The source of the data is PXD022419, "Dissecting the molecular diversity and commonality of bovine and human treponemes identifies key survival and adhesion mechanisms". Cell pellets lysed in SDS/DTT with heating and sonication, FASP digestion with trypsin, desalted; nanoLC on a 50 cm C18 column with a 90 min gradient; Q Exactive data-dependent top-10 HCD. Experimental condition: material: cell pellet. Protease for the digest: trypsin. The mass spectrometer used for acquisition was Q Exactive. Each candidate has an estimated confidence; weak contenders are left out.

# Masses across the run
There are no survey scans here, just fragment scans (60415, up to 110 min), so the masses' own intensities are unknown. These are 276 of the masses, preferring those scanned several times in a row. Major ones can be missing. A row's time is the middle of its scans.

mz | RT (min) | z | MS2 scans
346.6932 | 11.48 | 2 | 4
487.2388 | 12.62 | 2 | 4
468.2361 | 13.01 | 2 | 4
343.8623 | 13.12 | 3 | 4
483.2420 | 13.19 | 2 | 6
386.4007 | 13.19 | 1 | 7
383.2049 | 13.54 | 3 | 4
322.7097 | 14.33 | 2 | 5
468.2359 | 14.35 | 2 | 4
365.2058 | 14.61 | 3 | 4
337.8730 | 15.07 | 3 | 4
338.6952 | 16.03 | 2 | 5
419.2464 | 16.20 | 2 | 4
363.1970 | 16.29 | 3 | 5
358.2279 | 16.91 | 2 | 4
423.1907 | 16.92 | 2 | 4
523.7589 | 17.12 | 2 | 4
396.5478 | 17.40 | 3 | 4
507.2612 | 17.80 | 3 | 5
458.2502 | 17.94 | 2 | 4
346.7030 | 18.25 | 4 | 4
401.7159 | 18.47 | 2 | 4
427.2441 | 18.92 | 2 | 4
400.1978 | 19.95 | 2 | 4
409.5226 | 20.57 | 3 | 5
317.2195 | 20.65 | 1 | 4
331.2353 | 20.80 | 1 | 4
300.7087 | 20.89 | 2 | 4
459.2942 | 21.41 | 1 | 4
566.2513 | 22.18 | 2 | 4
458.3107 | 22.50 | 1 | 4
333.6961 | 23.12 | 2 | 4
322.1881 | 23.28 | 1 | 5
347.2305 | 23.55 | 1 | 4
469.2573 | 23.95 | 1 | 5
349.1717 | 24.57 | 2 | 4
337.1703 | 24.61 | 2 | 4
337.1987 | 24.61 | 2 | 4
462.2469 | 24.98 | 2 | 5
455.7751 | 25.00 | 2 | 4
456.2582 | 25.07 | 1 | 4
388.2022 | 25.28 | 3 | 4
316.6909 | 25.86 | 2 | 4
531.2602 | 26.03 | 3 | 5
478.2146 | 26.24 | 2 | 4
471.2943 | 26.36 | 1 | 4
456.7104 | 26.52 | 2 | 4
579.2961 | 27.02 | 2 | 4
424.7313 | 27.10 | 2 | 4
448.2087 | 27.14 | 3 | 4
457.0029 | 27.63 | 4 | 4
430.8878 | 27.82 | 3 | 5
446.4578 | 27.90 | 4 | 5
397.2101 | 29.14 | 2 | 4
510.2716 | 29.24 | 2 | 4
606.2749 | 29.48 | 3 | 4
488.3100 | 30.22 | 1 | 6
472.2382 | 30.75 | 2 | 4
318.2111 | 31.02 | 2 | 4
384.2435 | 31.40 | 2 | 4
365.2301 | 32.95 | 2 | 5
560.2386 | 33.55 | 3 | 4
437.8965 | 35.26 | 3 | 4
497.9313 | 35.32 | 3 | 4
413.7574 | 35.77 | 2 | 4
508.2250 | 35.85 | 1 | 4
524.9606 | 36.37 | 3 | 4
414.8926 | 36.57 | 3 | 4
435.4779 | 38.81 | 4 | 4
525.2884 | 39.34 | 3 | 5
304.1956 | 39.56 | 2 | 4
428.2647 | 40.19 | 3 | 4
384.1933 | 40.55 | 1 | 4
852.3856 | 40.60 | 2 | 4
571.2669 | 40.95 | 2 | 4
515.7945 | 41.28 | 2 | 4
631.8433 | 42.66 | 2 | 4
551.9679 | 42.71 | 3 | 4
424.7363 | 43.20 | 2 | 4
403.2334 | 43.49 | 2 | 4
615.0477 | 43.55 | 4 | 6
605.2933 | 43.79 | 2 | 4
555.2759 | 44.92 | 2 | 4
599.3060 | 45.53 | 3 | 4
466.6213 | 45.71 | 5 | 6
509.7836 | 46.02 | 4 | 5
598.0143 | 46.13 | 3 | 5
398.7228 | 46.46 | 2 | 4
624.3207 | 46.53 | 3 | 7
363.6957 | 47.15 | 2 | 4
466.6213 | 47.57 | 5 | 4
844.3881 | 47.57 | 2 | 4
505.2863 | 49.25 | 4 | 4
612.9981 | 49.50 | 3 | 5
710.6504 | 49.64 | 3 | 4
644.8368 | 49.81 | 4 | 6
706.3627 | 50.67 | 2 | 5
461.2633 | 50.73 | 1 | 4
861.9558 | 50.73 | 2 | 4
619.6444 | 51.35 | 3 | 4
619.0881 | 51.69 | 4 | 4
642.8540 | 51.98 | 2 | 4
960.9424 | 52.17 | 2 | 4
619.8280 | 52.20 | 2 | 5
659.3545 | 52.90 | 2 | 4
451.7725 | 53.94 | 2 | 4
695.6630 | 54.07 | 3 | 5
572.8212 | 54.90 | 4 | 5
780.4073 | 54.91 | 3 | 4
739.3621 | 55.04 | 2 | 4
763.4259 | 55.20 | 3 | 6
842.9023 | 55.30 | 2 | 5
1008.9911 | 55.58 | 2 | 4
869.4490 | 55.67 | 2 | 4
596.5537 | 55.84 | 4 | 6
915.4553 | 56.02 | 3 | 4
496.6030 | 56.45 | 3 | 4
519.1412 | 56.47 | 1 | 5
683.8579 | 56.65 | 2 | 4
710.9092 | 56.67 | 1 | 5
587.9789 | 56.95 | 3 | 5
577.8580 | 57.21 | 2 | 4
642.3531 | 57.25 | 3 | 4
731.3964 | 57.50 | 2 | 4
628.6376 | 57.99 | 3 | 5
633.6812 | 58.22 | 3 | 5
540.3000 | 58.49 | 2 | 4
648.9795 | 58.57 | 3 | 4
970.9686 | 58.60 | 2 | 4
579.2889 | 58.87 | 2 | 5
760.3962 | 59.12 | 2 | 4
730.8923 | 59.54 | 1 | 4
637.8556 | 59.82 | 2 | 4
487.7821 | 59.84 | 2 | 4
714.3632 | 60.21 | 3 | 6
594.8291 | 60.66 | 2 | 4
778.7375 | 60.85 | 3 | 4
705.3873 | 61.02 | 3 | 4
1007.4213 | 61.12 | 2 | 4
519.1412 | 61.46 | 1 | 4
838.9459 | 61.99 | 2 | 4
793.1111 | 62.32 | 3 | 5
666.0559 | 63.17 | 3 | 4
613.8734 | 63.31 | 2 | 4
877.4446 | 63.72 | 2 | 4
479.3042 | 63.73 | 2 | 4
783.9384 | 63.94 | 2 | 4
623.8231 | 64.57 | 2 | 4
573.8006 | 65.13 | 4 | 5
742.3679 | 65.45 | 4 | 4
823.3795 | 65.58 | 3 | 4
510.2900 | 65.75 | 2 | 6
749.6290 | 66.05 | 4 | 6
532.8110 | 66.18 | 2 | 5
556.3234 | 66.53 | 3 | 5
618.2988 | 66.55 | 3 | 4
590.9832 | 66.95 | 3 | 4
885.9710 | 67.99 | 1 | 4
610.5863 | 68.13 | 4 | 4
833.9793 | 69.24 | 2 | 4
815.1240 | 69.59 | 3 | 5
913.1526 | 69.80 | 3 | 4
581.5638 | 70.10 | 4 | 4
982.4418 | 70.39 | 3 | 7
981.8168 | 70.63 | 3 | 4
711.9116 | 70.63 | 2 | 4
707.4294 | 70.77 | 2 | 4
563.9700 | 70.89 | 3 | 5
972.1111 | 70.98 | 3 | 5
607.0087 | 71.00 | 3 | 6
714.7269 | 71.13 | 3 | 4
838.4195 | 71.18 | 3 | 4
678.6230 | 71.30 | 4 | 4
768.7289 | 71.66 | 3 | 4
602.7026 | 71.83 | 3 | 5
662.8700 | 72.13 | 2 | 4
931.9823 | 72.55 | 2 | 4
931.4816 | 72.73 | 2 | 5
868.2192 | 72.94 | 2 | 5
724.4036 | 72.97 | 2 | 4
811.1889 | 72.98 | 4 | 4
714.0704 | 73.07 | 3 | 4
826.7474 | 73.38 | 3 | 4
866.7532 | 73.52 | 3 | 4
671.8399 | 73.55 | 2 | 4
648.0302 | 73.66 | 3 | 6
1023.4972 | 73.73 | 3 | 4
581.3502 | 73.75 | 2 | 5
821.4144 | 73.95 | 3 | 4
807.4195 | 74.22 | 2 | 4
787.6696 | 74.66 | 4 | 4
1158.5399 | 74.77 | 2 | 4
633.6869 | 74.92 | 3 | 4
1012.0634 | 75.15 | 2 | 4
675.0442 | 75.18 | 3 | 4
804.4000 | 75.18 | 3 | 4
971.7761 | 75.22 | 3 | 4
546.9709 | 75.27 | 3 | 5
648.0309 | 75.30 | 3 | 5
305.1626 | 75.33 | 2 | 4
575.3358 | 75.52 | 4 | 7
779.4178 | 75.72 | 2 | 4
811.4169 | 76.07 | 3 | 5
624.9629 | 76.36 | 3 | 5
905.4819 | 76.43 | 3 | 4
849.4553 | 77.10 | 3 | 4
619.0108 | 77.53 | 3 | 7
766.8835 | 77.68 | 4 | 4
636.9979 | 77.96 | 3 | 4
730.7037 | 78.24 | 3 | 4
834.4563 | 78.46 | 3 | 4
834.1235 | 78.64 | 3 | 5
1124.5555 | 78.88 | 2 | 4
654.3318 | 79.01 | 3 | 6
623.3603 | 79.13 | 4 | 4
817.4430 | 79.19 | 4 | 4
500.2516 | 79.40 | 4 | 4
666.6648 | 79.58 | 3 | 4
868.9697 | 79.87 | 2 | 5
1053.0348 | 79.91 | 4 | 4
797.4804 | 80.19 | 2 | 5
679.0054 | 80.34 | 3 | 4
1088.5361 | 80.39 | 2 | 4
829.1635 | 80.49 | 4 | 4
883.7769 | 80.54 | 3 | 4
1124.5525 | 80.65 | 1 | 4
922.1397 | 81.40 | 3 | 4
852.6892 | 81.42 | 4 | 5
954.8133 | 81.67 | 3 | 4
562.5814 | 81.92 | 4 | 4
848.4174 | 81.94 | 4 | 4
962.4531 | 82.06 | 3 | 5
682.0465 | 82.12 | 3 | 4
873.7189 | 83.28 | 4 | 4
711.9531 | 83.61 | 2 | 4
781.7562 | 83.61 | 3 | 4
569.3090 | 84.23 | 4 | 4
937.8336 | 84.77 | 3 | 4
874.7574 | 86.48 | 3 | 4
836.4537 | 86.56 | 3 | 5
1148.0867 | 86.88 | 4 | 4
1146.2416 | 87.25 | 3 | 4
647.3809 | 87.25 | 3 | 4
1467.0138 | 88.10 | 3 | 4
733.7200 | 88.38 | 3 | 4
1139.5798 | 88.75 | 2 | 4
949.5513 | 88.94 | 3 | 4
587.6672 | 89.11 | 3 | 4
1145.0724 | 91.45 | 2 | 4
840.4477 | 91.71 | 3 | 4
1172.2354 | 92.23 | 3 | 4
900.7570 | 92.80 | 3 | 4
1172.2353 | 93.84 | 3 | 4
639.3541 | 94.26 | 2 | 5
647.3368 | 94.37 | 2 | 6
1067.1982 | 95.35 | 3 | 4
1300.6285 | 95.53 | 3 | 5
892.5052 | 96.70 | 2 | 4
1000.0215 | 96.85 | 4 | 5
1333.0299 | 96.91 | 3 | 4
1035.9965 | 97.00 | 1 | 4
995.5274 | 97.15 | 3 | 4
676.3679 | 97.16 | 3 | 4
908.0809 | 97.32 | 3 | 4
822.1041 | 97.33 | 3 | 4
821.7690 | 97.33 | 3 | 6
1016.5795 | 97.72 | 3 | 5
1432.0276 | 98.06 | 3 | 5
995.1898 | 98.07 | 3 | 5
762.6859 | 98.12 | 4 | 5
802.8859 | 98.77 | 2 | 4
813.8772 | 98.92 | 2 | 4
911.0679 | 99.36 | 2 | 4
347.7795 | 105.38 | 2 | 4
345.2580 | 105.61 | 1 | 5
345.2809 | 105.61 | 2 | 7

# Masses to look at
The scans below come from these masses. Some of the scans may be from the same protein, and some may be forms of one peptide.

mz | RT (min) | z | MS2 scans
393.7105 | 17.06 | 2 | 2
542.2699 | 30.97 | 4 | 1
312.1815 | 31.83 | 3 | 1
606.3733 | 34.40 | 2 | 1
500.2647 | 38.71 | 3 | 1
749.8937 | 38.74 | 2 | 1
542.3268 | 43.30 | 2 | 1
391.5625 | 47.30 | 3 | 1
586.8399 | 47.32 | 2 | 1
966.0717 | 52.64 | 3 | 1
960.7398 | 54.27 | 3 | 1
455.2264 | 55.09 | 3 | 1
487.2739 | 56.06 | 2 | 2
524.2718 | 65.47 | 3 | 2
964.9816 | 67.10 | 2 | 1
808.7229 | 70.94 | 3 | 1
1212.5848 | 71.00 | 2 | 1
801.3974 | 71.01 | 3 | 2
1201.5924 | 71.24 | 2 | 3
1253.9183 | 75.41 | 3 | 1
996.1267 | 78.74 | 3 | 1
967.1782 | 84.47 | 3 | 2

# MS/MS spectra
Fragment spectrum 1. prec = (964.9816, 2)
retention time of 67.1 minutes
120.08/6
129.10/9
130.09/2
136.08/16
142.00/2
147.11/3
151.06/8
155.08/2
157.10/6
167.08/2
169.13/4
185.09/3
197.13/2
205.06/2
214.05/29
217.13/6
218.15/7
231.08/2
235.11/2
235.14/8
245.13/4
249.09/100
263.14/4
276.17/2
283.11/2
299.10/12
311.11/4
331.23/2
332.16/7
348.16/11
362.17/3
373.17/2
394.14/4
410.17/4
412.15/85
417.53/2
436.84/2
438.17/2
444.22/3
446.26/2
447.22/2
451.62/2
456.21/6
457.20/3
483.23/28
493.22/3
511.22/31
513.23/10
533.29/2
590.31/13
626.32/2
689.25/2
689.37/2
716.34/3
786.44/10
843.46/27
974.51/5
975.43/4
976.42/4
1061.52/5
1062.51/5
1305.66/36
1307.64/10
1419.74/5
Likeliest peptide: TM(+15.99)YVIPFSMGPVGSDIAK
Reliability: almost certain, 99%
Source protein: Phosphoenolpyruvate carboxykinase [GTP] (pckG, A0A0B7H049, Treponema phagedenis)
Annotation: 120.08 is Imm-F | 129.10 is y1-H2O | 130.09 is y1-NH3 | 136.08 is Imm-Y | 147.11 is y1 | 155.08 is GP internal | 157.10 is VG internal | 169.13 is PV-CO internal | 185.09 is b2-CH4SO | 197.13 is PV internal | 217.13 is PF-CO internal | 218.15 is y2 | 231.08 is b2-H2O | 235.11 is FS internal | 235.14 is YV-CO internal | 245.13 is PF internal | 249.09 is b2 | 263.14 is YV internal | 283.11 is M(+15.99)Y-CO internal | 311.11 is M(+15.99)Y internal | 331.23 is y3 | 332.16 is PFS internal | 348.16 is b3-CH4SO | 373.17 is GSDI internal | 394.14 is b3-H2O | 410.17 is M(+15.99)YV internal | 412.15 is b3 | 446.26 is y4 | 456.21 is PVGSD internal | 483.23 is a4 | 493.22 is b4-H2O | 511.22 is b4 | 533.29 is y5 | 590.31 is y6 | 689.37 is y7 | 786.44 is y8 | 843.46 is y9 | 974.51 is y10 | 1061.52 is y11 | 1305.66 is y13

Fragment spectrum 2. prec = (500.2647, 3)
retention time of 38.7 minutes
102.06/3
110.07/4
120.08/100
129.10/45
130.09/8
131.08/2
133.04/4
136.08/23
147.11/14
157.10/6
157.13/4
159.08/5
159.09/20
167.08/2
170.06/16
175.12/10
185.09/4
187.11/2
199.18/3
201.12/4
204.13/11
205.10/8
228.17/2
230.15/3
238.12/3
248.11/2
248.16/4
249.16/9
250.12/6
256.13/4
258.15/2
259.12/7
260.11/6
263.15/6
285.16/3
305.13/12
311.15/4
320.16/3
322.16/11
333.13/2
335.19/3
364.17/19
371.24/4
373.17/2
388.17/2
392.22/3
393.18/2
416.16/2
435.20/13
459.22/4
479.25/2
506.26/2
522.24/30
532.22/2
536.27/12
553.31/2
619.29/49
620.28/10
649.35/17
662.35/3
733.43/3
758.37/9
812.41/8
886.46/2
Likeliest peptide: VKYITGAFPSAC(+57.02)GK
Reliability: almost certain, 99%
Source protein: Phosphoenolpyruvate carboxykinase [GTP] (pckG, A0A0B7H049, Treponema phagedenis)
Annotation: 120.08 is Imm-F | 129.10 is y1-H2O | 130.09 is y1-NH3 | 131.08 is TG-CO internal | 133.04 is Imm-C(cam) | 136.08 is Imm-Y | 147.11 is y1 | 157.10 is PS-CO internal | 159.08 is TG internal | 167.08 is PS-H2O internal | 185.09 is PS internal | 187.11 is y2-NH3 | 204.13 is y2 | 228.17 is b2 | 238.12 is PSA-H2O internal | 256.13 is PSA internal | 364.17 is y3 | 416.16 is PSAC(+57.02) internal | 435.20 is y4 | 522.24 is y5 | 619.29 is y6 | 733.43 is b7
Apparently also in the isolation window: WYLGSGSTK (2+), giving 248.16 is y2 | 335.19 is y3 | 392.22 is y4 | 479.25 is y5 | 536.27 is y6 | 649.35 is y7 | 812.41 is y8

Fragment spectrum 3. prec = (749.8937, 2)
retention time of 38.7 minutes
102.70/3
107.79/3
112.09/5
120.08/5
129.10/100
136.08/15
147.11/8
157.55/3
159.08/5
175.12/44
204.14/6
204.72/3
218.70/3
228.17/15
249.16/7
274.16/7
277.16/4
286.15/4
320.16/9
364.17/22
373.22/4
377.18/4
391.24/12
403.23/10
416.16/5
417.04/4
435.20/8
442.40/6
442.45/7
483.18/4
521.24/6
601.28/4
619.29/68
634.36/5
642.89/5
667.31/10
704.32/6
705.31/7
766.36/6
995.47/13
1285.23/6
Same neutral mass as scan 2, at another charge and at about the same time. Recurring here: scan 2's b2, y1, y2, y3, y4 and y6.
Likeliest peptide: VKYITGAFPSAC(+57.02)GK
Reliability: almost certain, 99%
Source protein: Phosphoenolpyruvate carboxykinase [GTP] (pckG, A0A0B7H049, Treponema phagedenis)
Annotation: 120.08 is Imm-F | 129.10 is y1-H2O | 136.08 is Imm-Y | 147.11 is y1 | 204.14 is y2 | 228.17 is b2 | 364.17 is y3 | 373.22 is b3-H2O | 377.18 is TGAF internal | 391.24 is b3 | 435.20 is y4 | 601.28 is y6-H2O | 619.29 is y6 | 766.36 is y7 | 995.47 is y10

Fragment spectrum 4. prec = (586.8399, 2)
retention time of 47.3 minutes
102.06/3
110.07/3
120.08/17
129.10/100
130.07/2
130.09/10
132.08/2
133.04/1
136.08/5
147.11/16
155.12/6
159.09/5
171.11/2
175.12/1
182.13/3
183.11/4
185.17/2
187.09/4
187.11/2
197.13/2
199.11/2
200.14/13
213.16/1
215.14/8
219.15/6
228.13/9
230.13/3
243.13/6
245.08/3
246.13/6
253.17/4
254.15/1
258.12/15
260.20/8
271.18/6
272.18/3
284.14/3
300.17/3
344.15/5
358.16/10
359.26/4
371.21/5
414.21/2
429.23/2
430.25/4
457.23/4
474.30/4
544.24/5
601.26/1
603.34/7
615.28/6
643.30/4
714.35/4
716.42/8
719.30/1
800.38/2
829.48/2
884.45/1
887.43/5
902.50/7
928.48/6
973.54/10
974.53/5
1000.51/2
Likeliest peptide: AKAWIEDVIK
Reliability: almost certain, 99%
Source protein: Phosphoenolpyruvate carboxykinase [GTP] (pckG, A0A0B7H049, Treponema phagedenis)
Annotation: 102.06 is Imm-E | 129.10 is y1-H2O | 130.09 is y1-NH3 | 147.11 is y1 | 159.09 is Imm-W | 182.13 is b2-H2O | 183.11 is b2-NH3 | 200.14 is b2 | 253.17 is b3-H2O | 254.15 is b3-NH3 | 260.20 is y2 | 271.18 is b3 | 344.15 is EDV internal | 358.16 is IED internal | 359.26 is y3 | 371.21 is AWI internal | 474.30 is y4 | 544.24 is WIED internal | 603.34 is y5 | 716.42 is y6 | 902.50 is y7 | 973.54 is y8

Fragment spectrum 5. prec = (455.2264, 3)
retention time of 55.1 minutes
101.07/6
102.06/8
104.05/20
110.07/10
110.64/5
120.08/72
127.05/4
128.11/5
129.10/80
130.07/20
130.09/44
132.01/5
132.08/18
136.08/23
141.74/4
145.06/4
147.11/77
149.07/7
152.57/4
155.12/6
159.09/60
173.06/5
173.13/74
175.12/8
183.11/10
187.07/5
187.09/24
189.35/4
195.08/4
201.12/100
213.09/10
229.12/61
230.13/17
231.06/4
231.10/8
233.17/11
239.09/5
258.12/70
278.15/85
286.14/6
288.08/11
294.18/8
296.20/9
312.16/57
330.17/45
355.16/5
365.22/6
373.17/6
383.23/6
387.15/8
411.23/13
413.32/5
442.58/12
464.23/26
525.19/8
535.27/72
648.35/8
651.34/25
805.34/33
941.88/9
Likeliest peptide: VETVGDDIAWMK
Reliability: almost certain, 99%
Source protein: Phosphoenolpyruvate carboxykinase [GTP] (pckG, A0A0B7H049, Treponema phagedenis)
Annotation: 102.06 is Imm-E | 104.05 is Imm-M | 129.10 is y1-H2O | 130.09 is y1-NH3 | 145.06 is GD-CO internal | 147.11 is y1 | 159.09 is Imm-W | 173.06 is GD internal | 201.12 is a2 | 213.09 is ET-H2O internal | 229.12 is b2 | 230.13 is AW-CO internal | 231.06 is DD internal | 231.10 is ET internal | 258.12 is AW internal | 278.15 is y2 | 288.08 is GDD internal | 312.16 is b3-H2O | 330.17 is b3 | 373.17 is TVGD internal | 387.15 is VGDD internal | 411.23 is b4-H2O | 464.23 is y3 | 535.27 is y4 | 648.35 is y5

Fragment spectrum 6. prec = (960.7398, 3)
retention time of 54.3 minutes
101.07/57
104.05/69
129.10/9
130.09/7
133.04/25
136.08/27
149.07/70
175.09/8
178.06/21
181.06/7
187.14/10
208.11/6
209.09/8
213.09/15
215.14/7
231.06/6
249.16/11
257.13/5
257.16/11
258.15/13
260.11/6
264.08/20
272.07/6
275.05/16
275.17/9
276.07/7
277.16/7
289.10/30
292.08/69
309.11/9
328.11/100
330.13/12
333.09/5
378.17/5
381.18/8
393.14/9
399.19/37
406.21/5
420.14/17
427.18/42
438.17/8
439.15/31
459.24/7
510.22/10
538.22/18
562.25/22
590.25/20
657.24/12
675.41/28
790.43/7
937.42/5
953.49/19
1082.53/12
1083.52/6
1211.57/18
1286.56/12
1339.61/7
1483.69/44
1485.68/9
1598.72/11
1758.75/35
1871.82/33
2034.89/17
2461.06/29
Likeliest peptide: MC(+57.02)QPDDVYLC(+57.02)DGSQEEYDRLMQK
Reliability: almost certain, 99%
Source protein: Phosphoenolpyruvate carboxykinase [GTP] (pckG, A0A0B7H049, Treponema phagedenis)
Annotation: 104.05 is Imm-M | 129.10 is y1-H2O | 130.09 is y1-NH3 | 133.04 is Imm-C(cam) | 136.08 is Imm-Y | 213.09 is PD internal | 231.06 is DD internal | 249.16 is YL-CO internal | 257.16 is y2-H2O | 258.15 is y2-NH3 | 260.11 is MQ internal | 264.08 is a2 | 275.17 is y2 | 276.07 is C(+57.02)D internal | 277.16 is YL internal | 289.10 is C(+57.02)Q internal | 292.08 is b2 | 328.11 is PDD internal | 330.13 is DDV internal | 333.09 is C(+57.02)DG internal | 378.17 is DVY internal | 406.21 is y3 | 420.14 is b3 | 427.18 is PDDV internal | 590.25 is PDDVY internal | 790.43 is y6 | 953.49 is y7 | 1082.53 is y8 | 1211.57 is y9 | 1286.56 is y21-NH3^2 | 1483.69 is y12 | 1598.72 is y13 | 1758.75 is y14 | 1871.82 is y15 | 2034.89 is y16 | 2461.06 is y20

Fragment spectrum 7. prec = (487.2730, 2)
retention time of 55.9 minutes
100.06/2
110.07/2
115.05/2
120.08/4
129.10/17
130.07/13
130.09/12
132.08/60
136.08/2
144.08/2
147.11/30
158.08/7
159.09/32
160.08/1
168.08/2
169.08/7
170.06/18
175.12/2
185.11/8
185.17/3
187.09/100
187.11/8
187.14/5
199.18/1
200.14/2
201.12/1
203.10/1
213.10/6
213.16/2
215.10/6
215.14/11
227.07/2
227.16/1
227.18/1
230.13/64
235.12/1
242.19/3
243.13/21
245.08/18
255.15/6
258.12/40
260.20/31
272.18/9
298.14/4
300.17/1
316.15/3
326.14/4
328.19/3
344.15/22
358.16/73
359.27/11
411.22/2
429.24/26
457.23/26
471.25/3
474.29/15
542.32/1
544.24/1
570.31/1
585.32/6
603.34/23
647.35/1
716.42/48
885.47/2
Compared with scan 4, the neutral mass is about 199.13 Da lighter. The peaks in common include that scan's y1, y2, y3, y4, y5 and y6.
Likeliest peptide: AWIEDVIK
Reliability: almost certain, 99%
Source protein: Phosphoenolpyruvate carboxykinase [GTP] (pckG, A0A0B7H049, Treponema phagedenis)
Annotation: 129.10 is y1-H2O | 130.09 is y1-NH3 | 147.11 is y1 | 159.09 is Imm-W | 230.13 is a2 | 242.19 is y2-H2O | 258.12 is b2 | 260.20 is y2 | 326.14 is EDV-H2O internal | 328.19 is DVI internal | 344.15 is EDV internal | 358.16 is IED internal | 359.27 is y3 | 457.23 is IEDV internal | 474.29 is y4 | 544.24 is WIED internal | 585.32 is y5-H2O | 603.34 is y5 | 716.42 is y6 | 885.47 is y7-NH3

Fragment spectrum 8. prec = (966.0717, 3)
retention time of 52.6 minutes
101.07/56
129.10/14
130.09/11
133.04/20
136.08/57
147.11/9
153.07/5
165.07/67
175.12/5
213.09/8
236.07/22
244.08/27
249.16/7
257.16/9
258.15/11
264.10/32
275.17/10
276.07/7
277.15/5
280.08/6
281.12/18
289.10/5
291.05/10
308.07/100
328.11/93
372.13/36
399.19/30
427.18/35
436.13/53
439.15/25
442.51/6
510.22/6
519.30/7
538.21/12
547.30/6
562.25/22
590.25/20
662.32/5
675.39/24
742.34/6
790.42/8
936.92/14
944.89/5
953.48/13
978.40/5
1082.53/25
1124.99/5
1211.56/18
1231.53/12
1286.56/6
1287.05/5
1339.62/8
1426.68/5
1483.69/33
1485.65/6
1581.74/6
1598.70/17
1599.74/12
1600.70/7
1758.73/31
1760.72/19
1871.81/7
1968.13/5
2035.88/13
Relative to scan 6, this peptide measures about 16.00 Da heavier. Shared peaks include scan 6's y6, y7, y8, y9, y12, y13, y14 and y15. Moved by the same mass: scan 6's b2 to 308.07, b3 to 436.13.
Likeliest peptide: M(+15.99)C(+57.02)QPDDVYLC(+57.02)DGSQEEYDRLMQK
Reliability: almost certain, 99%
Source protein: Phosphoenolpyruvate carboxykinase [GTP] (pckG, A0A0B7H049, Treponema phagedenis)
Annotation: 101.07 is Imm-Q | 129.10 is y1-H2O | 130.09 is y1-NH3 | 133.04 is Imm-C(cam) | 136.08 is Imm-Y | 147.11 is y1 | 244.08 is b2-CH4SO | 257.16 is y2-H2O | 258.15 is y2-NH3 | 275.17 is y2 | 280.08 is a2 | 308.07 is b2 | 328.11 is PDD internal | 372.13 is b3-CH4SO | 427.18 is PDDV internal | 436.13 is b3 | 519.30 is y4 | 590.25 is PDDVY internal | 675.39 is y5 | 742.34 is y12^2 | 790.42 is y6 | 953.48 is y7 | 1082.53 is y8 | 1124.99 is y18^2 | 1211.56 is y9 | 1286.56 is y21-NH3^2 | 1339.62 is y10 | 1426.68 is y11 | 1483.69 is y12 | 1598.70 is y13 | 1758.73 is y14 | 1871.81 is y15

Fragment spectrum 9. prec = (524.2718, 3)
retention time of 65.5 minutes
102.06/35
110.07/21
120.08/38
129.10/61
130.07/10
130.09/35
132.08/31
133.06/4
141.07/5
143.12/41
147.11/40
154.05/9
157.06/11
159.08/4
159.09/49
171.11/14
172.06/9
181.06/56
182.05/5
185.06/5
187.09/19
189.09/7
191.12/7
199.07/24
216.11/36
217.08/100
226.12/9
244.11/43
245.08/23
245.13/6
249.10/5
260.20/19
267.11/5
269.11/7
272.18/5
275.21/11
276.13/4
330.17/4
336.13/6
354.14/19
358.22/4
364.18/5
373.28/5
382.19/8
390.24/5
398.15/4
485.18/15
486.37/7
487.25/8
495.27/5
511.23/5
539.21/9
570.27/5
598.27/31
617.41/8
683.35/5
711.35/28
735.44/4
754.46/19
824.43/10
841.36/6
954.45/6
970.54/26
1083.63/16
Likeliest peptide: DEGWLSEHMLILK
Reliability: almost certain, 99%
Source protein: Phosphoenolpyruvate carboxykinase [GTP] (pckG, A0A0B7H049, Treponema phagedenis)
Annotation: 102.06 is Imm-E | 110.07 is Imm-H | 129.10 is y1-H2O | 130.09 is y1-NH3 | 147.11 is y1 | 159.09 is Imm-W | 217.08 is a2 | 245.08 is b2 | 260.20 is y2 | 330.17 is LSE internal | 336.13 is SEH-H2O internal | 354.14 is SEH internal | 358.22 is MLI internal | 373.28 is y3 | 382.19 is HML internal | 398.15 is EHM internal | 485.18 is SEHM internal | 486.37 is y4 | 495.27 is HMLI internal | 511.23 is EHML internal | 617.41 is y5 | 754.46 is y6 | 970.54 is y8 | 1083.63 is y9

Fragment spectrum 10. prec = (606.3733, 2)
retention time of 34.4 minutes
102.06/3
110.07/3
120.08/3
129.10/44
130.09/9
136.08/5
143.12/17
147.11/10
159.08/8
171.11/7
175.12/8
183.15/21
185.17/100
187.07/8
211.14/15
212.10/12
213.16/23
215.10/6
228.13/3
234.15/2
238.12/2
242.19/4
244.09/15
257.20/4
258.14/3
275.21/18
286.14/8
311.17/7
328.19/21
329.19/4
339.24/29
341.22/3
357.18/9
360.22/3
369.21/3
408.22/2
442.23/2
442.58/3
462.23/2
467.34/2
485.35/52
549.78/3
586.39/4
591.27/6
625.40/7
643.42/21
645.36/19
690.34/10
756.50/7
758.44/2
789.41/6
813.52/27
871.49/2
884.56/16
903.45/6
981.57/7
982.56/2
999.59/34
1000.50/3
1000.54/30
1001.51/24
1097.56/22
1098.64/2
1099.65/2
Likeliest peptide: LVDAGLGTPLKK
Reliability: almost certain, 99%
Source protein: Phosphoenolpyruvate carboxykinase [GTP] (pckG, A0A0B7H049, Treponema phagedenis)
Annotation: 129.10 is y1-H2O | 130.09 is y1-NH3 | 143.12 is GL-CO internal | 147.11 is y1 | 159.08 is GT internal | 171.11 is GL internal | 185.17 is a2 | 187.07 is DA internal | 213.16 is b2 | 215.10 is VD internal | 228.13 is GLG internal | 242.19 is LK internal | 244.09 is DAG internal | 257.20 is y2-H2O | 275.21 is y2 | 286.14 is VDA internal | 328.19 is b3 | 329.19 is GLGT internal | 339.24 is PLK internal | 357.18 is DAGL internal | 369.21 is LGTP internal | 467.34 is y4-H2O | 485.35 is y4 | 586.39 is y5 | 625.40 is y6-H2O | 643.42 is y6 | 756.50 is y7 | 813.52 is y8 | 884.56 is y9 | 981.57 is y10-H2O | 982.56 is y10-NH3 | 999.59 is y10
Apparently also in the isolation window: LPPNVVEESAR (2+), giving 175.12 is y1 | 211.14 is b2 | 462.23 is y4 | 591.27 is y5 | 690.34 is y6 | 789.41 is y7 | 903.45 is y8 | 1097.56 is y10

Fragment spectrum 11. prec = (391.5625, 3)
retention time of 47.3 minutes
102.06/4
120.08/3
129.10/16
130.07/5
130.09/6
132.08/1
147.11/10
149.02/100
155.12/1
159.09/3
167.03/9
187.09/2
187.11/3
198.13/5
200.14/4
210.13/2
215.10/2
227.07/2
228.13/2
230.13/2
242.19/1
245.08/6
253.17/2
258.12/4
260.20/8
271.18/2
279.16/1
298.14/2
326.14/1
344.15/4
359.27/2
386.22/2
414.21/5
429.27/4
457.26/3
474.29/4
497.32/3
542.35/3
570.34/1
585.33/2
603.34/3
The same neutral mass as scan 4, at another charge and at about the same time. Recurring here: that scan's b2, b3, y1, y2, y3, y4 and y5.
Likeliest peptide: AKAWIEDVIK
Reliability: almost certain, 99%
Source protein: Phosphoenolpyruvate carboxykinase [GTP] (pckG, A0A0B7H049, Treponema phagedenis)
Annotation: 102.06 is Imm-E | 129.10 is y1-H2O | 130.09 is y1-NH3 | 147.11 is y1 | 159.09 is Imm-W | 200.14 is b2 | 242.19 is y2-H2O | 253.17 is b3-H2O | 260.20 is y2 | 271.18 is b3 | 326.14 is EDV-H2O internal | 344.15 is EDV internal | 359.27 is y3 | 386.22 is KAW internal | 429.27 is a4 | 457.26 is b4 | 474.29 is y4 | 542.35 is a5 | 570.34 is b5 | 585.33 is y5-H2O | 603.34 is y5

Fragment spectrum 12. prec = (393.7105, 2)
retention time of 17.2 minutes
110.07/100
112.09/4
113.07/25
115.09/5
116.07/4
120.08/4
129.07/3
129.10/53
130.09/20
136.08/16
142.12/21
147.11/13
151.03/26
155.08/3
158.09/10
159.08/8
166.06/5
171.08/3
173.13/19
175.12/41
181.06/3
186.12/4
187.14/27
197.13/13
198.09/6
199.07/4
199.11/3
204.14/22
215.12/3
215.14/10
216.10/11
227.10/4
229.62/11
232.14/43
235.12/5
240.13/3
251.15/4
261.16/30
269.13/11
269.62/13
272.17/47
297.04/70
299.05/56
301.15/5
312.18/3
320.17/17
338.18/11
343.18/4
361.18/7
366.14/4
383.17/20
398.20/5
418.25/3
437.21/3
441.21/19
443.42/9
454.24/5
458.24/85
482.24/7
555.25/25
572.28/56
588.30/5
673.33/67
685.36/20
Likeliest peptide: ITNPEGR
Reliability: almost certain, 99%
Source protein: Phosphoenolpyruvate carboxykinase [GTP] (pckG, A0A0B7H049, Treponema phagedenis)
Annotation: 112.09 is Imm-R-NH3 | 158.09 is y1-NH3 | 175.12 is y1 | 187.14 is a2 | 197.13 is b2-H2O | 215.12 is y2-NH3 | 215.14 is b2 | 229.62 is y4^2 | 232.14 is y2 | 361.18 is y3 | 441.21 is y4-NH3 | 458.24 is y4 | 555.25 is y5-NH3 | 572.28 is y5 | 673.33 is y6

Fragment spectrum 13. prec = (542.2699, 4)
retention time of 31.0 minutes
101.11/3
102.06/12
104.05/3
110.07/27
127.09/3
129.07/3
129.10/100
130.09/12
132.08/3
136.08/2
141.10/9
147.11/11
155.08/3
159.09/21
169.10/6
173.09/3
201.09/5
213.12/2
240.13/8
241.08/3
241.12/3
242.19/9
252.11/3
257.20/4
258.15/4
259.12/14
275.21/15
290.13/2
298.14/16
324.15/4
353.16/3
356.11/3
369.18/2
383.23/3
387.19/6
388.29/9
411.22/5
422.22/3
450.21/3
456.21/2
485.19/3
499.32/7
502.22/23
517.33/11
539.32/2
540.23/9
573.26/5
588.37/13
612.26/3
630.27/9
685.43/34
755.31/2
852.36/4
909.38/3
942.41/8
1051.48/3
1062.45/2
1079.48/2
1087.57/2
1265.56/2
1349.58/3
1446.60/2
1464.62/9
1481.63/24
Likeliest peptide: KEEDAGPTNHWTDPAELKK
Reliability: almost certain, 99%
Source protein: Phosphoenolpyruvate carboxykinase [GTP] (pckG, A0A0B7H049, Treponema phagedenis)
Annotation: 101.11 is a1 | 102.06 is Imm-E | 110.07 is Imm-H | 127.09 is GP-CO internal | 129.07 is AG internal | 129.10 is y1-H2O | 130.09 is y1-NH3 | 141.10 is PA-CO internal | 147.11 is y1 | 155.08 is GP internal | 159.09 is Imm-W | 169.10 is PA internal | 173.09 is AE-CO internal | 201.09 is AE internal | 240.13 is b2-H2O | 241.12 is b2-NH3 | 242.19 is LK internal | 252.11 is NH internal | 257.20 is y2-H2O | 258.15 is b2 | 275.21 is y2 | 298.14 is PAE internal | 324.15 is HW internal | 353.16 is TNH internal | 369.18 is b3-H2O | 387.19 is b3 | 388.29 is y3 | 411.22 is PAEL internal | 450.21 is PTNH internal | 456.21 is b12^3 | 485.19 is b4-NH3 | 499.32 is y4-H2O | 502.22 is b4 | 517.33 is y4 | 539.32 is PAELK internal | 573.26 is b5 | 588.37 is y5 | 612.26 is b6-H2O | 630.27 is b6 | 685.43 is y6 | 942.41 is b9 | 1051.48 is a10 | 1062.45 is b10-NH3 | 1079.48 is b10 | 1087.57 is y9 | 1265.56 is b11 | 1349.58 is b12-NH3 | 1464.62 is b13-NH3 | 1481.63 is b13

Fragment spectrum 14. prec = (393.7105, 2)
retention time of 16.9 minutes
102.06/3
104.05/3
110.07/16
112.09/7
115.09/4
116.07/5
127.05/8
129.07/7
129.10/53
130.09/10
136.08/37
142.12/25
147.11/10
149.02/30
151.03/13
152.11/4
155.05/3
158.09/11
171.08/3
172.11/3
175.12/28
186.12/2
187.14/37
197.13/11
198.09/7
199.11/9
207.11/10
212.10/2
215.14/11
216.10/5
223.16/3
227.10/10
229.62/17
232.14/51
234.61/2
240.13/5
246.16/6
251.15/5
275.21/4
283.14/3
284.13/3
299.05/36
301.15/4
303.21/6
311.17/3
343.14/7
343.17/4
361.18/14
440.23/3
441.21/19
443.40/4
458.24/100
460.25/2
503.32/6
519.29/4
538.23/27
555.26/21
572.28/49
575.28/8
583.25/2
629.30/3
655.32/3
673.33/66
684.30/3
Same precursor as scan 12 and at about the same time. The peaks in common include that scan's b2, y1, y2, y3, y4, y4^2, y5 and y6.
Likeliest peptide: ITNPEGR
Reliability: almost certain, 99%
Source protein: Phosphoenolpyruvate carboxykinase [GTP] (pckG, A0A0B7H049, Treponema phagedenis)
Annotation: 102.06 is Imm-E | 112.09 is Imm-R-NH3 | 158.09 is y1-NH3 | 175.12 is y1 | 187.14 is a2 | 197.13 is b2-H2O | 198.09 is TN-H2O internal | 199.11 is PE-CO internal | 212.10 is NP internal | 215.14 is b2 | 216.10 is TN internal | 227.10 is PE internal | 229.62 is y4^2 | 232.14 is y2 | 284.13 is PEG internal | 311.17 is b3-H2O | 343.17 is y3-H2O | 361.18 is y3 | 440.23 is y4-H2O | 441.21 is y4-NH3 | 458.24 is y4 | 555.26 is y5-NH3 | 572.28 is y5 | 655.32 is y6-H2O | 673.33 is y6

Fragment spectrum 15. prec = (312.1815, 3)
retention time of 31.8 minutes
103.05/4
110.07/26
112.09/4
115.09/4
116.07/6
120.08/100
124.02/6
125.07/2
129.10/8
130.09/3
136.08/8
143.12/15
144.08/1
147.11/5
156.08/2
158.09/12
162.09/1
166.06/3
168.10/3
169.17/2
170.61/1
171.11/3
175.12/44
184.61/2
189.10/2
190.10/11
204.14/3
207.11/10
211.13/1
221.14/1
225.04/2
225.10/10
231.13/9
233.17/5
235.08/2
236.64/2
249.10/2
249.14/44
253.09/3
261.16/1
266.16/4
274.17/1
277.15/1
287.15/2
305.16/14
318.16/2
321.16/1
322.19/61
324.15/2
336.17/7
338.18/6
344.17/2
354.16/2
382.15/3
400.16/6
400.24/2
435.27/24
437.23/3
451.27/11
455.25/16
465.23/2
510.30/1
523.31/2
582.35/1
Likeliest peptide: KHSFLFR
Reliability: almost certain, 99%
Source protein: Phosphoenolpyruvate carboxykinase [GTP] (pckG, A0A0B7H049, Treponema phagedenis)
Annotation: 110.07 is Imm-H | 112.09 is Imm-R-NH3 | 120.08 is Imm-F | 125.07 is b2-NH3^2 | 158.09 is y1-NH3 | 168.10 is b3-H2O^2 | 175.12 is y1 | 225.10 is HS internal | 233.17 is FL-CO internal | 249.14 is b2-NH3 | 261.16 is FL internal | 266.16 is b2 | 305.16 is y2-NH3 | 322.19 is y2 | 336.17 is b3-NH3 | 435.27 is y3 | 582.35 is y4

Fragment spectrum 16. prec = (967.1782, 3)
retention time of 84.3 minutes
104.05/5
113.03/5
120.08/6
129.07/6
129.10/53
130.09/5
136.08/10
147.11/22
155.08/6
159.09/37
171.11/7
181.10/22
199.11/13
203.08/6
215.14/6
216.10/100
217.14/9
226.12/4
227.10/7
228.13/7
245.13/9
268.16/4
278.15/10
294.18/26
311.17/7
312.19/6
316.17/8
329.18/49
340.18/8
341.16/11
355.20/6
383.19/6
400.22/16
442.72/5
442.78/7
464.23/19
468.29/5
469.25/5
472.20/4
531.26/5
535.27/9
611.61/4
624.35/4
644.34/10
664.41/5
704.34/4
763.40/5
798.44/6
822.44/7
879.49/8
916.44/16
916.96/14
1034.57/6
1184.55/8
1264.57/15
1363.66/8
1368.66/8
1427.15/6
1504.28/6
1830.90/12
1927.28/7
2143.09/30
Likeliest peptide: TNLAMLIPTLPGWKVETVGDDIAWMK
Reliability: about even, 50%
Alternative assignments: TNLAMLIPTIPGWKVETVGDDIAWMK - about even, 50%
Source protein: Phosphoenolpyruvate carboxykinase [GTP] (pckG, A0A0B7H049, Treponema phagedenis)
Annotation under the best match: 104.05 is Imm-M | 129.10 is y1-H2O | 130.09 is y1-NH3 | 147.11 is y1 | 155.08 is PG internal | 159.09 is Imm-W | 171.11 is PT-CO internal | 181.10 is PT-H2O internal | 199.11 is PT internal | 203.08 is AM internal | 215.14 is TL internal | 216.10 is b2 | 217.14 is ML-CO internal | 228.13 is NL internal | 245.13 is ML internal | 268.16 is LPG internal | 278.15 is y2 | 294.18 is IPT-H2O internal | 311.17 is b3-H2O | 312.19 is IPT internal | 316.17 is y5-NH3^2 | 329.18 is b3 | 341.16 is PGW internal | 383.19 is b4-NH3 | 400.22 is b4 | 464.23 is y3 | 469.25 is PGWK internal | 531.26 is b5 | 535.27 is y4 | 644.34 is b6 | 916.44 is y16^2 | 1264.57 is y11 | 1363.66 is y12 | 2143.09 is y19

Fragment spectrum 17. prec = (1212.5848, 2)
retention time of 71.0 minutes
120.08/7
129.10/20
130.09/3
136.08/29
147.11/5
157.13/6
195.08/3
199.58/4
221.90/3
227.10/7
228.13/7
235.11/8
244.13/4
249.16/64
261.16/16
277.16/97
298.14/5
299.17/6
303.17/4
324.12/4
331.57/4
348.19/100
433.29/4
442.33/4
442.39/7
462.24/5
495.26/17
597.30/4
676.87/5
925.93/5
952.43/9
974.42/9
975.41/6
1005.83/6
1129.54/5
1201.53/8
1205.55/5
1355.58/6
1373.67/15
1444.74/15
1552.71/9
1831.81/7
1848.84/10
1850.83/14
Likeliest peptide: LYAINPEAGFFGVAPGTSDFSNK with a sodium ion in place of a proton (+21.982 Da) (unlocalised)
Reliability: about even, 40%
Source protein: Phosphoenolpyruvate carboxykinase [GTP] (pckG, A0A0B7H049, Treponema phagedenis), if the peptide is right
Annotation: 120.08 is Imm-F | 129.10 is y1-H2O | 130.09 is y1-NH3 | 136.08 is Imm-Y | 147.11 is y1 | 227.10 is PE internal | 228.13 is IN internal | 235.11 is YA internal | 244.13 is y2-NH3 | 249.16 is a2 | 261.16 is y2 | 277.16 is b2 | 298.14 is PEA internal | 299.17 is AIN internal | 348.19 is b3 | 495.26 is y4 | 974.42 is y9 | 1552.71 is y15

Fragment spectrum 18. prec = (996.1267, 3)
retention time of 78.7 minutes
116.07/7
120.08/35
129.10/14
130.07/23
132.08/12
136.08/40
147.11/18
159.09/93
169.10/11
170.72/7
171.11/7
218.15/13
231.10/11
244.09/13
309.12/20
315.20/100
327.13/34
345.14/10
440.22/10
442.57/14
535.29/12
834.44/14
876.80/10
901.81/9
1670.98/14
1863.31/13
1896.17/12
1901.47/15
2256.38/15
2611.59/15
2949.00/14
Likeliest peptide: ENTIFTNC(+57.02)GLTEDGDIWWEGIGYPAK
Reliability: highly likely, 90%
Source protein: Phosphoenolpyruvate carboxykinase [GTP] (pckG, A0A0B7H049, Treponema phagedenis)
Annotation: 120.08 is Imm-F | 129.10 is y1-H2O | 136.08 is Imm-Y | 147.11 is y1 | 159.09 is Imm-W | 169.10 is PA internal | 171.11 is GL internal | 218.15 is y2 | 231.10 is TE internal | 244.09 is b2 | 315.20 is y3 | 327.13 is b3-H2O | 345.14 is b3 | 440.22 is b4-H2O | 535.29 is y5 | 834.44 is y8

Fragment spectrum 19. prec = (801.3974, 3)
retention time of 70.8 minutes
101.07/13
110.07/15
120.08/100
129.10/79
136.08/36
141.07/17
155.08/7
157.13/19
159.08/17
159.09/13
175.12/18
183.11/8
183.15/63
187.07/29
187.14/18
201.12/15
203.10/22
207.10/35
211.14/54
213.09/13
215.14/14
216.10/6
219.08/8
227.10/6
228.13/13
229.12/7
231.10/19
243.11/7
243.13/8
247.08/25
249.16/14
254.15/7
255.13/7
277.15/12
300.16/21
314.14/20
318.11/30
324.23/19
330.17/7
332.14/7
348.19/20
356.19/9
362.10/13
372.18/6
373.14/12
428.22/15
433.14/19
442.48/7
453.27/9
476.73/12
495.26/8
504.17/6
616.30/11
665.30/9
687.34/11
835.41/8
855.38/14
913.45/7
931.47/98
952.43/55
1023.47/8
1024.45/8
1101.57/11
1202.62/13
Likeliest peptide: LYAINPEAGFFGVAPGTSDFSNK
Reliability: highly likely, 90%
Source protein: Phosphoenolpyruvate carboxykinase [GTP] (pckG, A0A0B7H049, Treponema phagedenis)
Annotation: 120.08 is Imm-F | 129.10 is y1-H2O | 136.08 is Imm-Y | 228.13 is GVA internal | 249.16 is a2 | 277.15 is b2 | 348.19 is b3 | 476.73 is y9^2 | 495.26 is y4 | 855.38 is y8 | 952.43 is y9 | 1023.47 is y10
Apparently also in the isolation window: ADMDALPILEETGLPFASTHSGK (3+), giving 187.07 is b2 | 318.11 is b3 | 428.22 is y4 | 433.14 is b4 | 504.17 is b5 | 616.30 is y6 | 687.34 is y7 | 931.47 is y9 | 1101.57 is y11 | 1202.62 is y12

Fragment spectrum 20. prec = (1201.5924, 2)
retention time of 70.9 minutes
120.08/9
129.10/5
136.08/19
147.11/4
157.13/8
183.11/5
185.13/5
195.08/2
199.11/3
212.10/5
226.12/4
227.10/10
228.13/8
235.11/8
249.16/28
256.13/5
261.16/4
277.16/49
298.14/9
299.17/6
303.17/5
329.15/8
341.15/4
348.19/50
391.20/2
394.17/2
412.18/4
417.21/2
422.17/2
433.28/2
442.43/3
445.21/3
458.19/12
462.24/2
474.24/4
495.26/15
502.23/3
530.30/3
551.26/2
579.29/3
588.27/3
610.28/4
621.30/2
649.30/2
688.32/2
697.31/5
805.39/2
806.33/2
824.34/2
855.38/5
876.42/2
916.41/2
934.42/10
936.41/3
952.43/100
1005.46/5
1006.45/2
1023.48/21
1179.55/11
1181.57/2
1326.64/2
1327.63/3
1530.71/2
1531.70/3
The same neutral mass as scan 19, at another charge and at about the same time. Shared peaks include that scan's b2, b3, y4, y8, y9 and y10.
Likeliest peptide: LYAINPEAGFFGVAPGTSDFSNK
Reliability: highly likely, 95%
Source protein: Phosphoenolpyruvate carboxykinase [GTP] (pckG, A0A0B7H049, Treponema phagedenis)
Annotation: 120.08 is Imm-F | 129.10 is y1-H2O | 136.08 is Imm-Y | 147.11 is y1 | 157.13 is AI-CO internal | 185.13 is AI internal | 199.11 is PE-CO internal | 212.10 is NP internal | 226.12 is APG internal | 227.10 is PE internal | 228.13 is IN internal | 235.11 is YA internal | 249.16 is a2 | 256.13 is PGT internal | 261.16 is y2 | 277.16 is b2 | 298.14 is PEA internal | 299.17 is AIN internal | 341.15 is NPE internal | 348.19 is b3 | 412.18 is NPEA internal | 458.19 is PGTSD internal | 462.24 is YAIN internal | 495.26 is y4 | 502.23 is PEAGF internal | 610.28 is y5 | 649.30 is PEAGFF internal | 697.31 is y6 | 855.38 is y8 | 934.42 is y9-H2O | 952.43 is y9 | 1005.46 is y10-H2O | 1006.45 is y10-NH3 | 1023.48 is y10 | 1179.55 is y12 | 1326.64 is y13 | 1327.63 is y13 M+1 | 1530.71 is y15 | 1531.70 is y15 M+1

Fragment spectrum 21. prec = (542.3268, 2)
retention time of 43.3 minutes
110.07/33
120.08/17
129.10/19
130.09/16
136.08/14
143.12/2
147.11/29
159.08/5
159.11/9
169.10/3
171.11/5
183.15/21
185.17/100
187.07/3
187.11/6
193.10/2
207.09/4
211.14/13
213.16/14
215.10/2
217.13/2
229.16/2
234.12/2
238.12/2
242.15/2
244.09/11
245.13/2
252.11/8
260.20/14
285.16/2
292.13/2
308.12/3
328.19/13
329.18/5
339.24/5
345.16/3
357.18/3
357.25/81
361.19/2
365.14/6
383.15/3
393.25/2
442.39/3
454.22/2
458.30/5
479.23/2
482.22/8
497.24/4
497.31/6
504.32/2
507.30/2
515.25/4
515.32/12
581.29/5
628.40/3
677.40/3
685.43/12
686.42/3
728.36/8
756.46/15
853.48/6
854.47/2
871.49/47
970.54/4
Against scan 10, this peptide measures about 128.09 Da lighter. Recurring here: that scan's b2, b3 and y1. Shifted by that mass: that scan's y4 to 357.25 (y3 here), y5 to 458.30 (y4 here), y6 to 515.32 (y5 here), y7 to 628.40 (y6 here), y8 to 685.43 (y7 here).
Likeliest peptide: LVDAGLGTPLK
Reliability: almost certain, 99%
Source protein: Phosphoenolpyruvate carboxykinase [GTP] (pckG, A0A0B7H049, Treponema phagedenis)
Annotation: 129.10 is y1-H2O | 130.09 is y1-NH3 | 143.12 is GL-CO internal | 147.11 is y1 | 159.08 is GT internal | 171.11 is GL internal | 183.15 is PL-CO internal | 185.17 is a2 | 187.07 is DA internal | 187.11 is VD-CO internal | 211.14 is PL internal | 213.16 is b2 | 215.10 is VD internal | 242.15 is AGL internal | 244.09 is DAG internal | 260.20 is y2 | 328.19 is b3 | 329.18 is GLGT internal | 339.24 is y3-H2O | 357.18 is DAGL internal | 357.25 is y3 | 458.30 is y4 | 497.31 is y5-H2O | 515.32 is y5 | 628.40 is y6 | 685.43 is y7 | 756.46 is y8 | 853.48 is y9-H2O | 871.49 is y9

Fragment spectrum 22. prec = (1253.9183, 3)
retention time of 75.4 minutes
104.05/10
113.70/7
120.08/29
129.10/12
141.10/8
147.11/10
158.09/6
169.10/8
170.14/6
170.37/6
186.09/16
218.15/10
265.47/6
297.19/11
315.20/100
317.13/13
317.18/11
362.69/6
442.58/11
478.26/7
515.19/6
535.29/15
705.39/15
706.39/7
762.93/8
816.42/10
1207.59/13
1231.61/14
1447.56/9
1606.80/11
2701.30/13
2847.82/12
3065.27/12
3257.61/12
Against scan 18, the neutral mass is about 773.37 Da heavier. The peaks in common include scan 18's y1, y2, y3 and y5.
Likeliest peptide: NAMESIKENTIFTNC(+57.02)GLTEDGDIWWEGIGYPAK
Reliability: highly likely, 90%
Source protein: Phosphoenolpyruvate carboxykinase [GTP] (pckG, A0A0B7H049, Treponema phagedenis)
Annotation: 104.05 is Imm-M | 120.08 is Imm-F | 129.10 is y1-H2O | 141.10 is PA-CO internal | 147.11 is y1 | 158.09 is a2 | 169.10 is PA internal | 186.09 is b2 | 218.15 is y2 | 297.19 is y3-H2O | 315.20 is y3 | 317.13 is b3 | 478.26 is y4 | 515.19 is b5-H2O | 535.29 is y5 | 705.39 is y7 | 816.42 is y8-H2O | 1231.61 is b11

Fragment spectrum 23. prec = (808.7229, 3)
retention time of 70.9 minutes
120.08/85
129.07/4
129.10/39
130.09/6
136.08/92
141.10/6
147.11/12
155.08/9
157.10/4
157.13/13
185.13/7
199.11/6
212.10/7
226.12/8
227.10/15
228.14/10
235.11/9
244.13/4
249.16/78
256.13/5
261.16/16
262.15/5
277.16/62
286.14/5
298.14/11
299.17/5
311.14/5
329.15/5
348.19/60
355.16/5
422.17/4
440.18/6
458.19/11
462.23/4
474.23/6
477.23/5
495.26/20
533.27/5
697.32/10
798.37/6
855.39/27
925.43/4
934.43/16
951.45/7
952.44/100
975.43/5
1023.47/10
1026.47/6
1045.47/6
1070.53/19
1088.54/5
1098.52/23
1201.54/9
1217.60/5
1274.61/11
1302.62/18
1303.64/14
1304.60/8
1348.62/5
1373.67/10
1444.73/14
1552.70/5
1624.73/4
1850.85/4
Relative to scan 19, this peptide measures about 21.98 Da heavier. Shared peaks include scan 19's b2, b3, y4, y8, y9 and y10.
Likeliest peptide: LYAINPEAGFFGVAPGTSDFSNK plus a sodium ion in place of a proton (+21.982 Da), site not determined
Reliability: highly likely, 90%
Source protein: Phosphoenolpyruvate carboxykinase [GTP] (pckG, A0A0B7H049, Treponema phagedenis)
Annotation: 120.08 is Imm-F | 129.07 is AG internal | 129.10 is y1-H2O | 130.09 is y1-NH3 | 136.08 is Imm-Y | 147.11 is y1 | 155.08 is PG internal | 157.10 is GV internal | 157.13 is AI-CO internal | 185.13 is AI internal | 212.10 is NP internal | 226.12 is APG internal | 228.14 is IN internal | 235.11 is YA internal | 244.13 is y2-NH3 | 249.16 is a2 | 256.13 is PGT internal | 261.16 is y2 | 277.16 is b2 | 299.17 is AIN internal | 348.19 is b3 | 458.19 is PGTSD internal | 462.23 is YAIN internal | 495.26 is y4 | 697.32 is y6 | 798.37 is y7 | 855.39 is y8 | 925.43 is y18^2 | 934.43 is b9-NH3 | 951.45 is b9 | 952.44 is y9 | 1023.47 is y10 | 1070.53 is a10 | 1098.52 is b10 | 1302.62 is b12

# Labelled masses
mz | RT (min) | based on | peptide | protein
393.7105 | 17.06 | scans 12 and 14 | ITNPEGR | pckG
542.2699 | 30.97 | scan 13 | KEEDAGPTNHWTDPAELKK | pckG
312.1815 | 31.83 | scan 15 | KHSFLFR | pckG
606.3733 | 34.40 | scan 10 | LVDAGLGTPLKK | pckG
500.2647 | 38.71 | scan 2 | VKYITGAFPSAC(+57.02)GK | pckG
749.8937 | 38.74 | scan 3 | VKYITGAFPSAC(+57.02)GK | pckG
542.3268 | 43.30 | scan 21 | LVDAGLGTPLK | pckG
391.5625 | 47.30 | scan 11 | AKAWIEDVIK | pckG
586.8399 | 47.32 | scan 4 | AKAWIEDVIK | pckG
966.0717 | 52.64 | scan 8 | M(+15.99)C(+57.02)QPDDVYLC(+57.02)DGSQEEYDRLMQK | pckG
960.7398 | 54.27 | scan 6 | MC(+57.02)QPDDVYLC(+57.02)DGSQEEYDRLMQK | pckG
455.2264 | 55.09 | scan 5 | VETVGDDIAWMK | pckG
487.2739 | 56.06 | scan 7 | AWIEDVIK | pckG
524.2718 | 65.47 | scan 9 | DEGWLSEHMLILK | pckG
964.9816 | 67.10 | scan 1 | TM(+15.99)YVIPFSMGPVGSDIAK | pckG
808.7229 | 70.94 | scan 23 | LYAINPEAGFFGVAPGTSDFSNK, carrying a sodium ion in place of a proton (+21.982 Da) at an undetermined site | pckG
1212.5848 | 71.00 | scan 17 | LYAINPEAGFFGVAPGTSDFSNK with a sodium ion in place of a proton (+21.982 Da) (unlocalised) (only a guess) | pckG, if the peptide is right
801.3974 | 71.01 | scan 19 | LYAINPEAGFFGVAPGTSDFSNK | pckG
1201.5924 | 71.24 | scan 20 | LYAINPEAGFFGVAPGTSDFSNK | pckG
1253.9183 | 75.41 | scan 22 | NAMESIKENTIFTNC(+57.02)GLTEDGDIWWEGIGYPAK | pckG
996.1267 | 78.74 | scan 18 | ENTIFTNC(+57.02)GLTEDGDIWWEGIGYPAK | pckG
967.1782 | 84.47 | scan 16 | TNLAMLIPTLPGWKVETVGDDIAWMK (I or L uncertain) | pckG

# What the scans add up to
- Scans 1, 2, 3, 4, 5, 6, 7, 8, 9, 10, 11, 12, 13, 14, 15, 16, 18, 19, 20, 21, 22 and 23: 16 peptides of Phosphoenolpyruvate carboxykinase [GTP] (pckG, A0A0B7H049, Treponema phagedenis). These scans cover residues 11-55, 57-63, 82-100, 114-131, 235-294 and 301-356 of its 615 residues. Scan 17 may belong here too.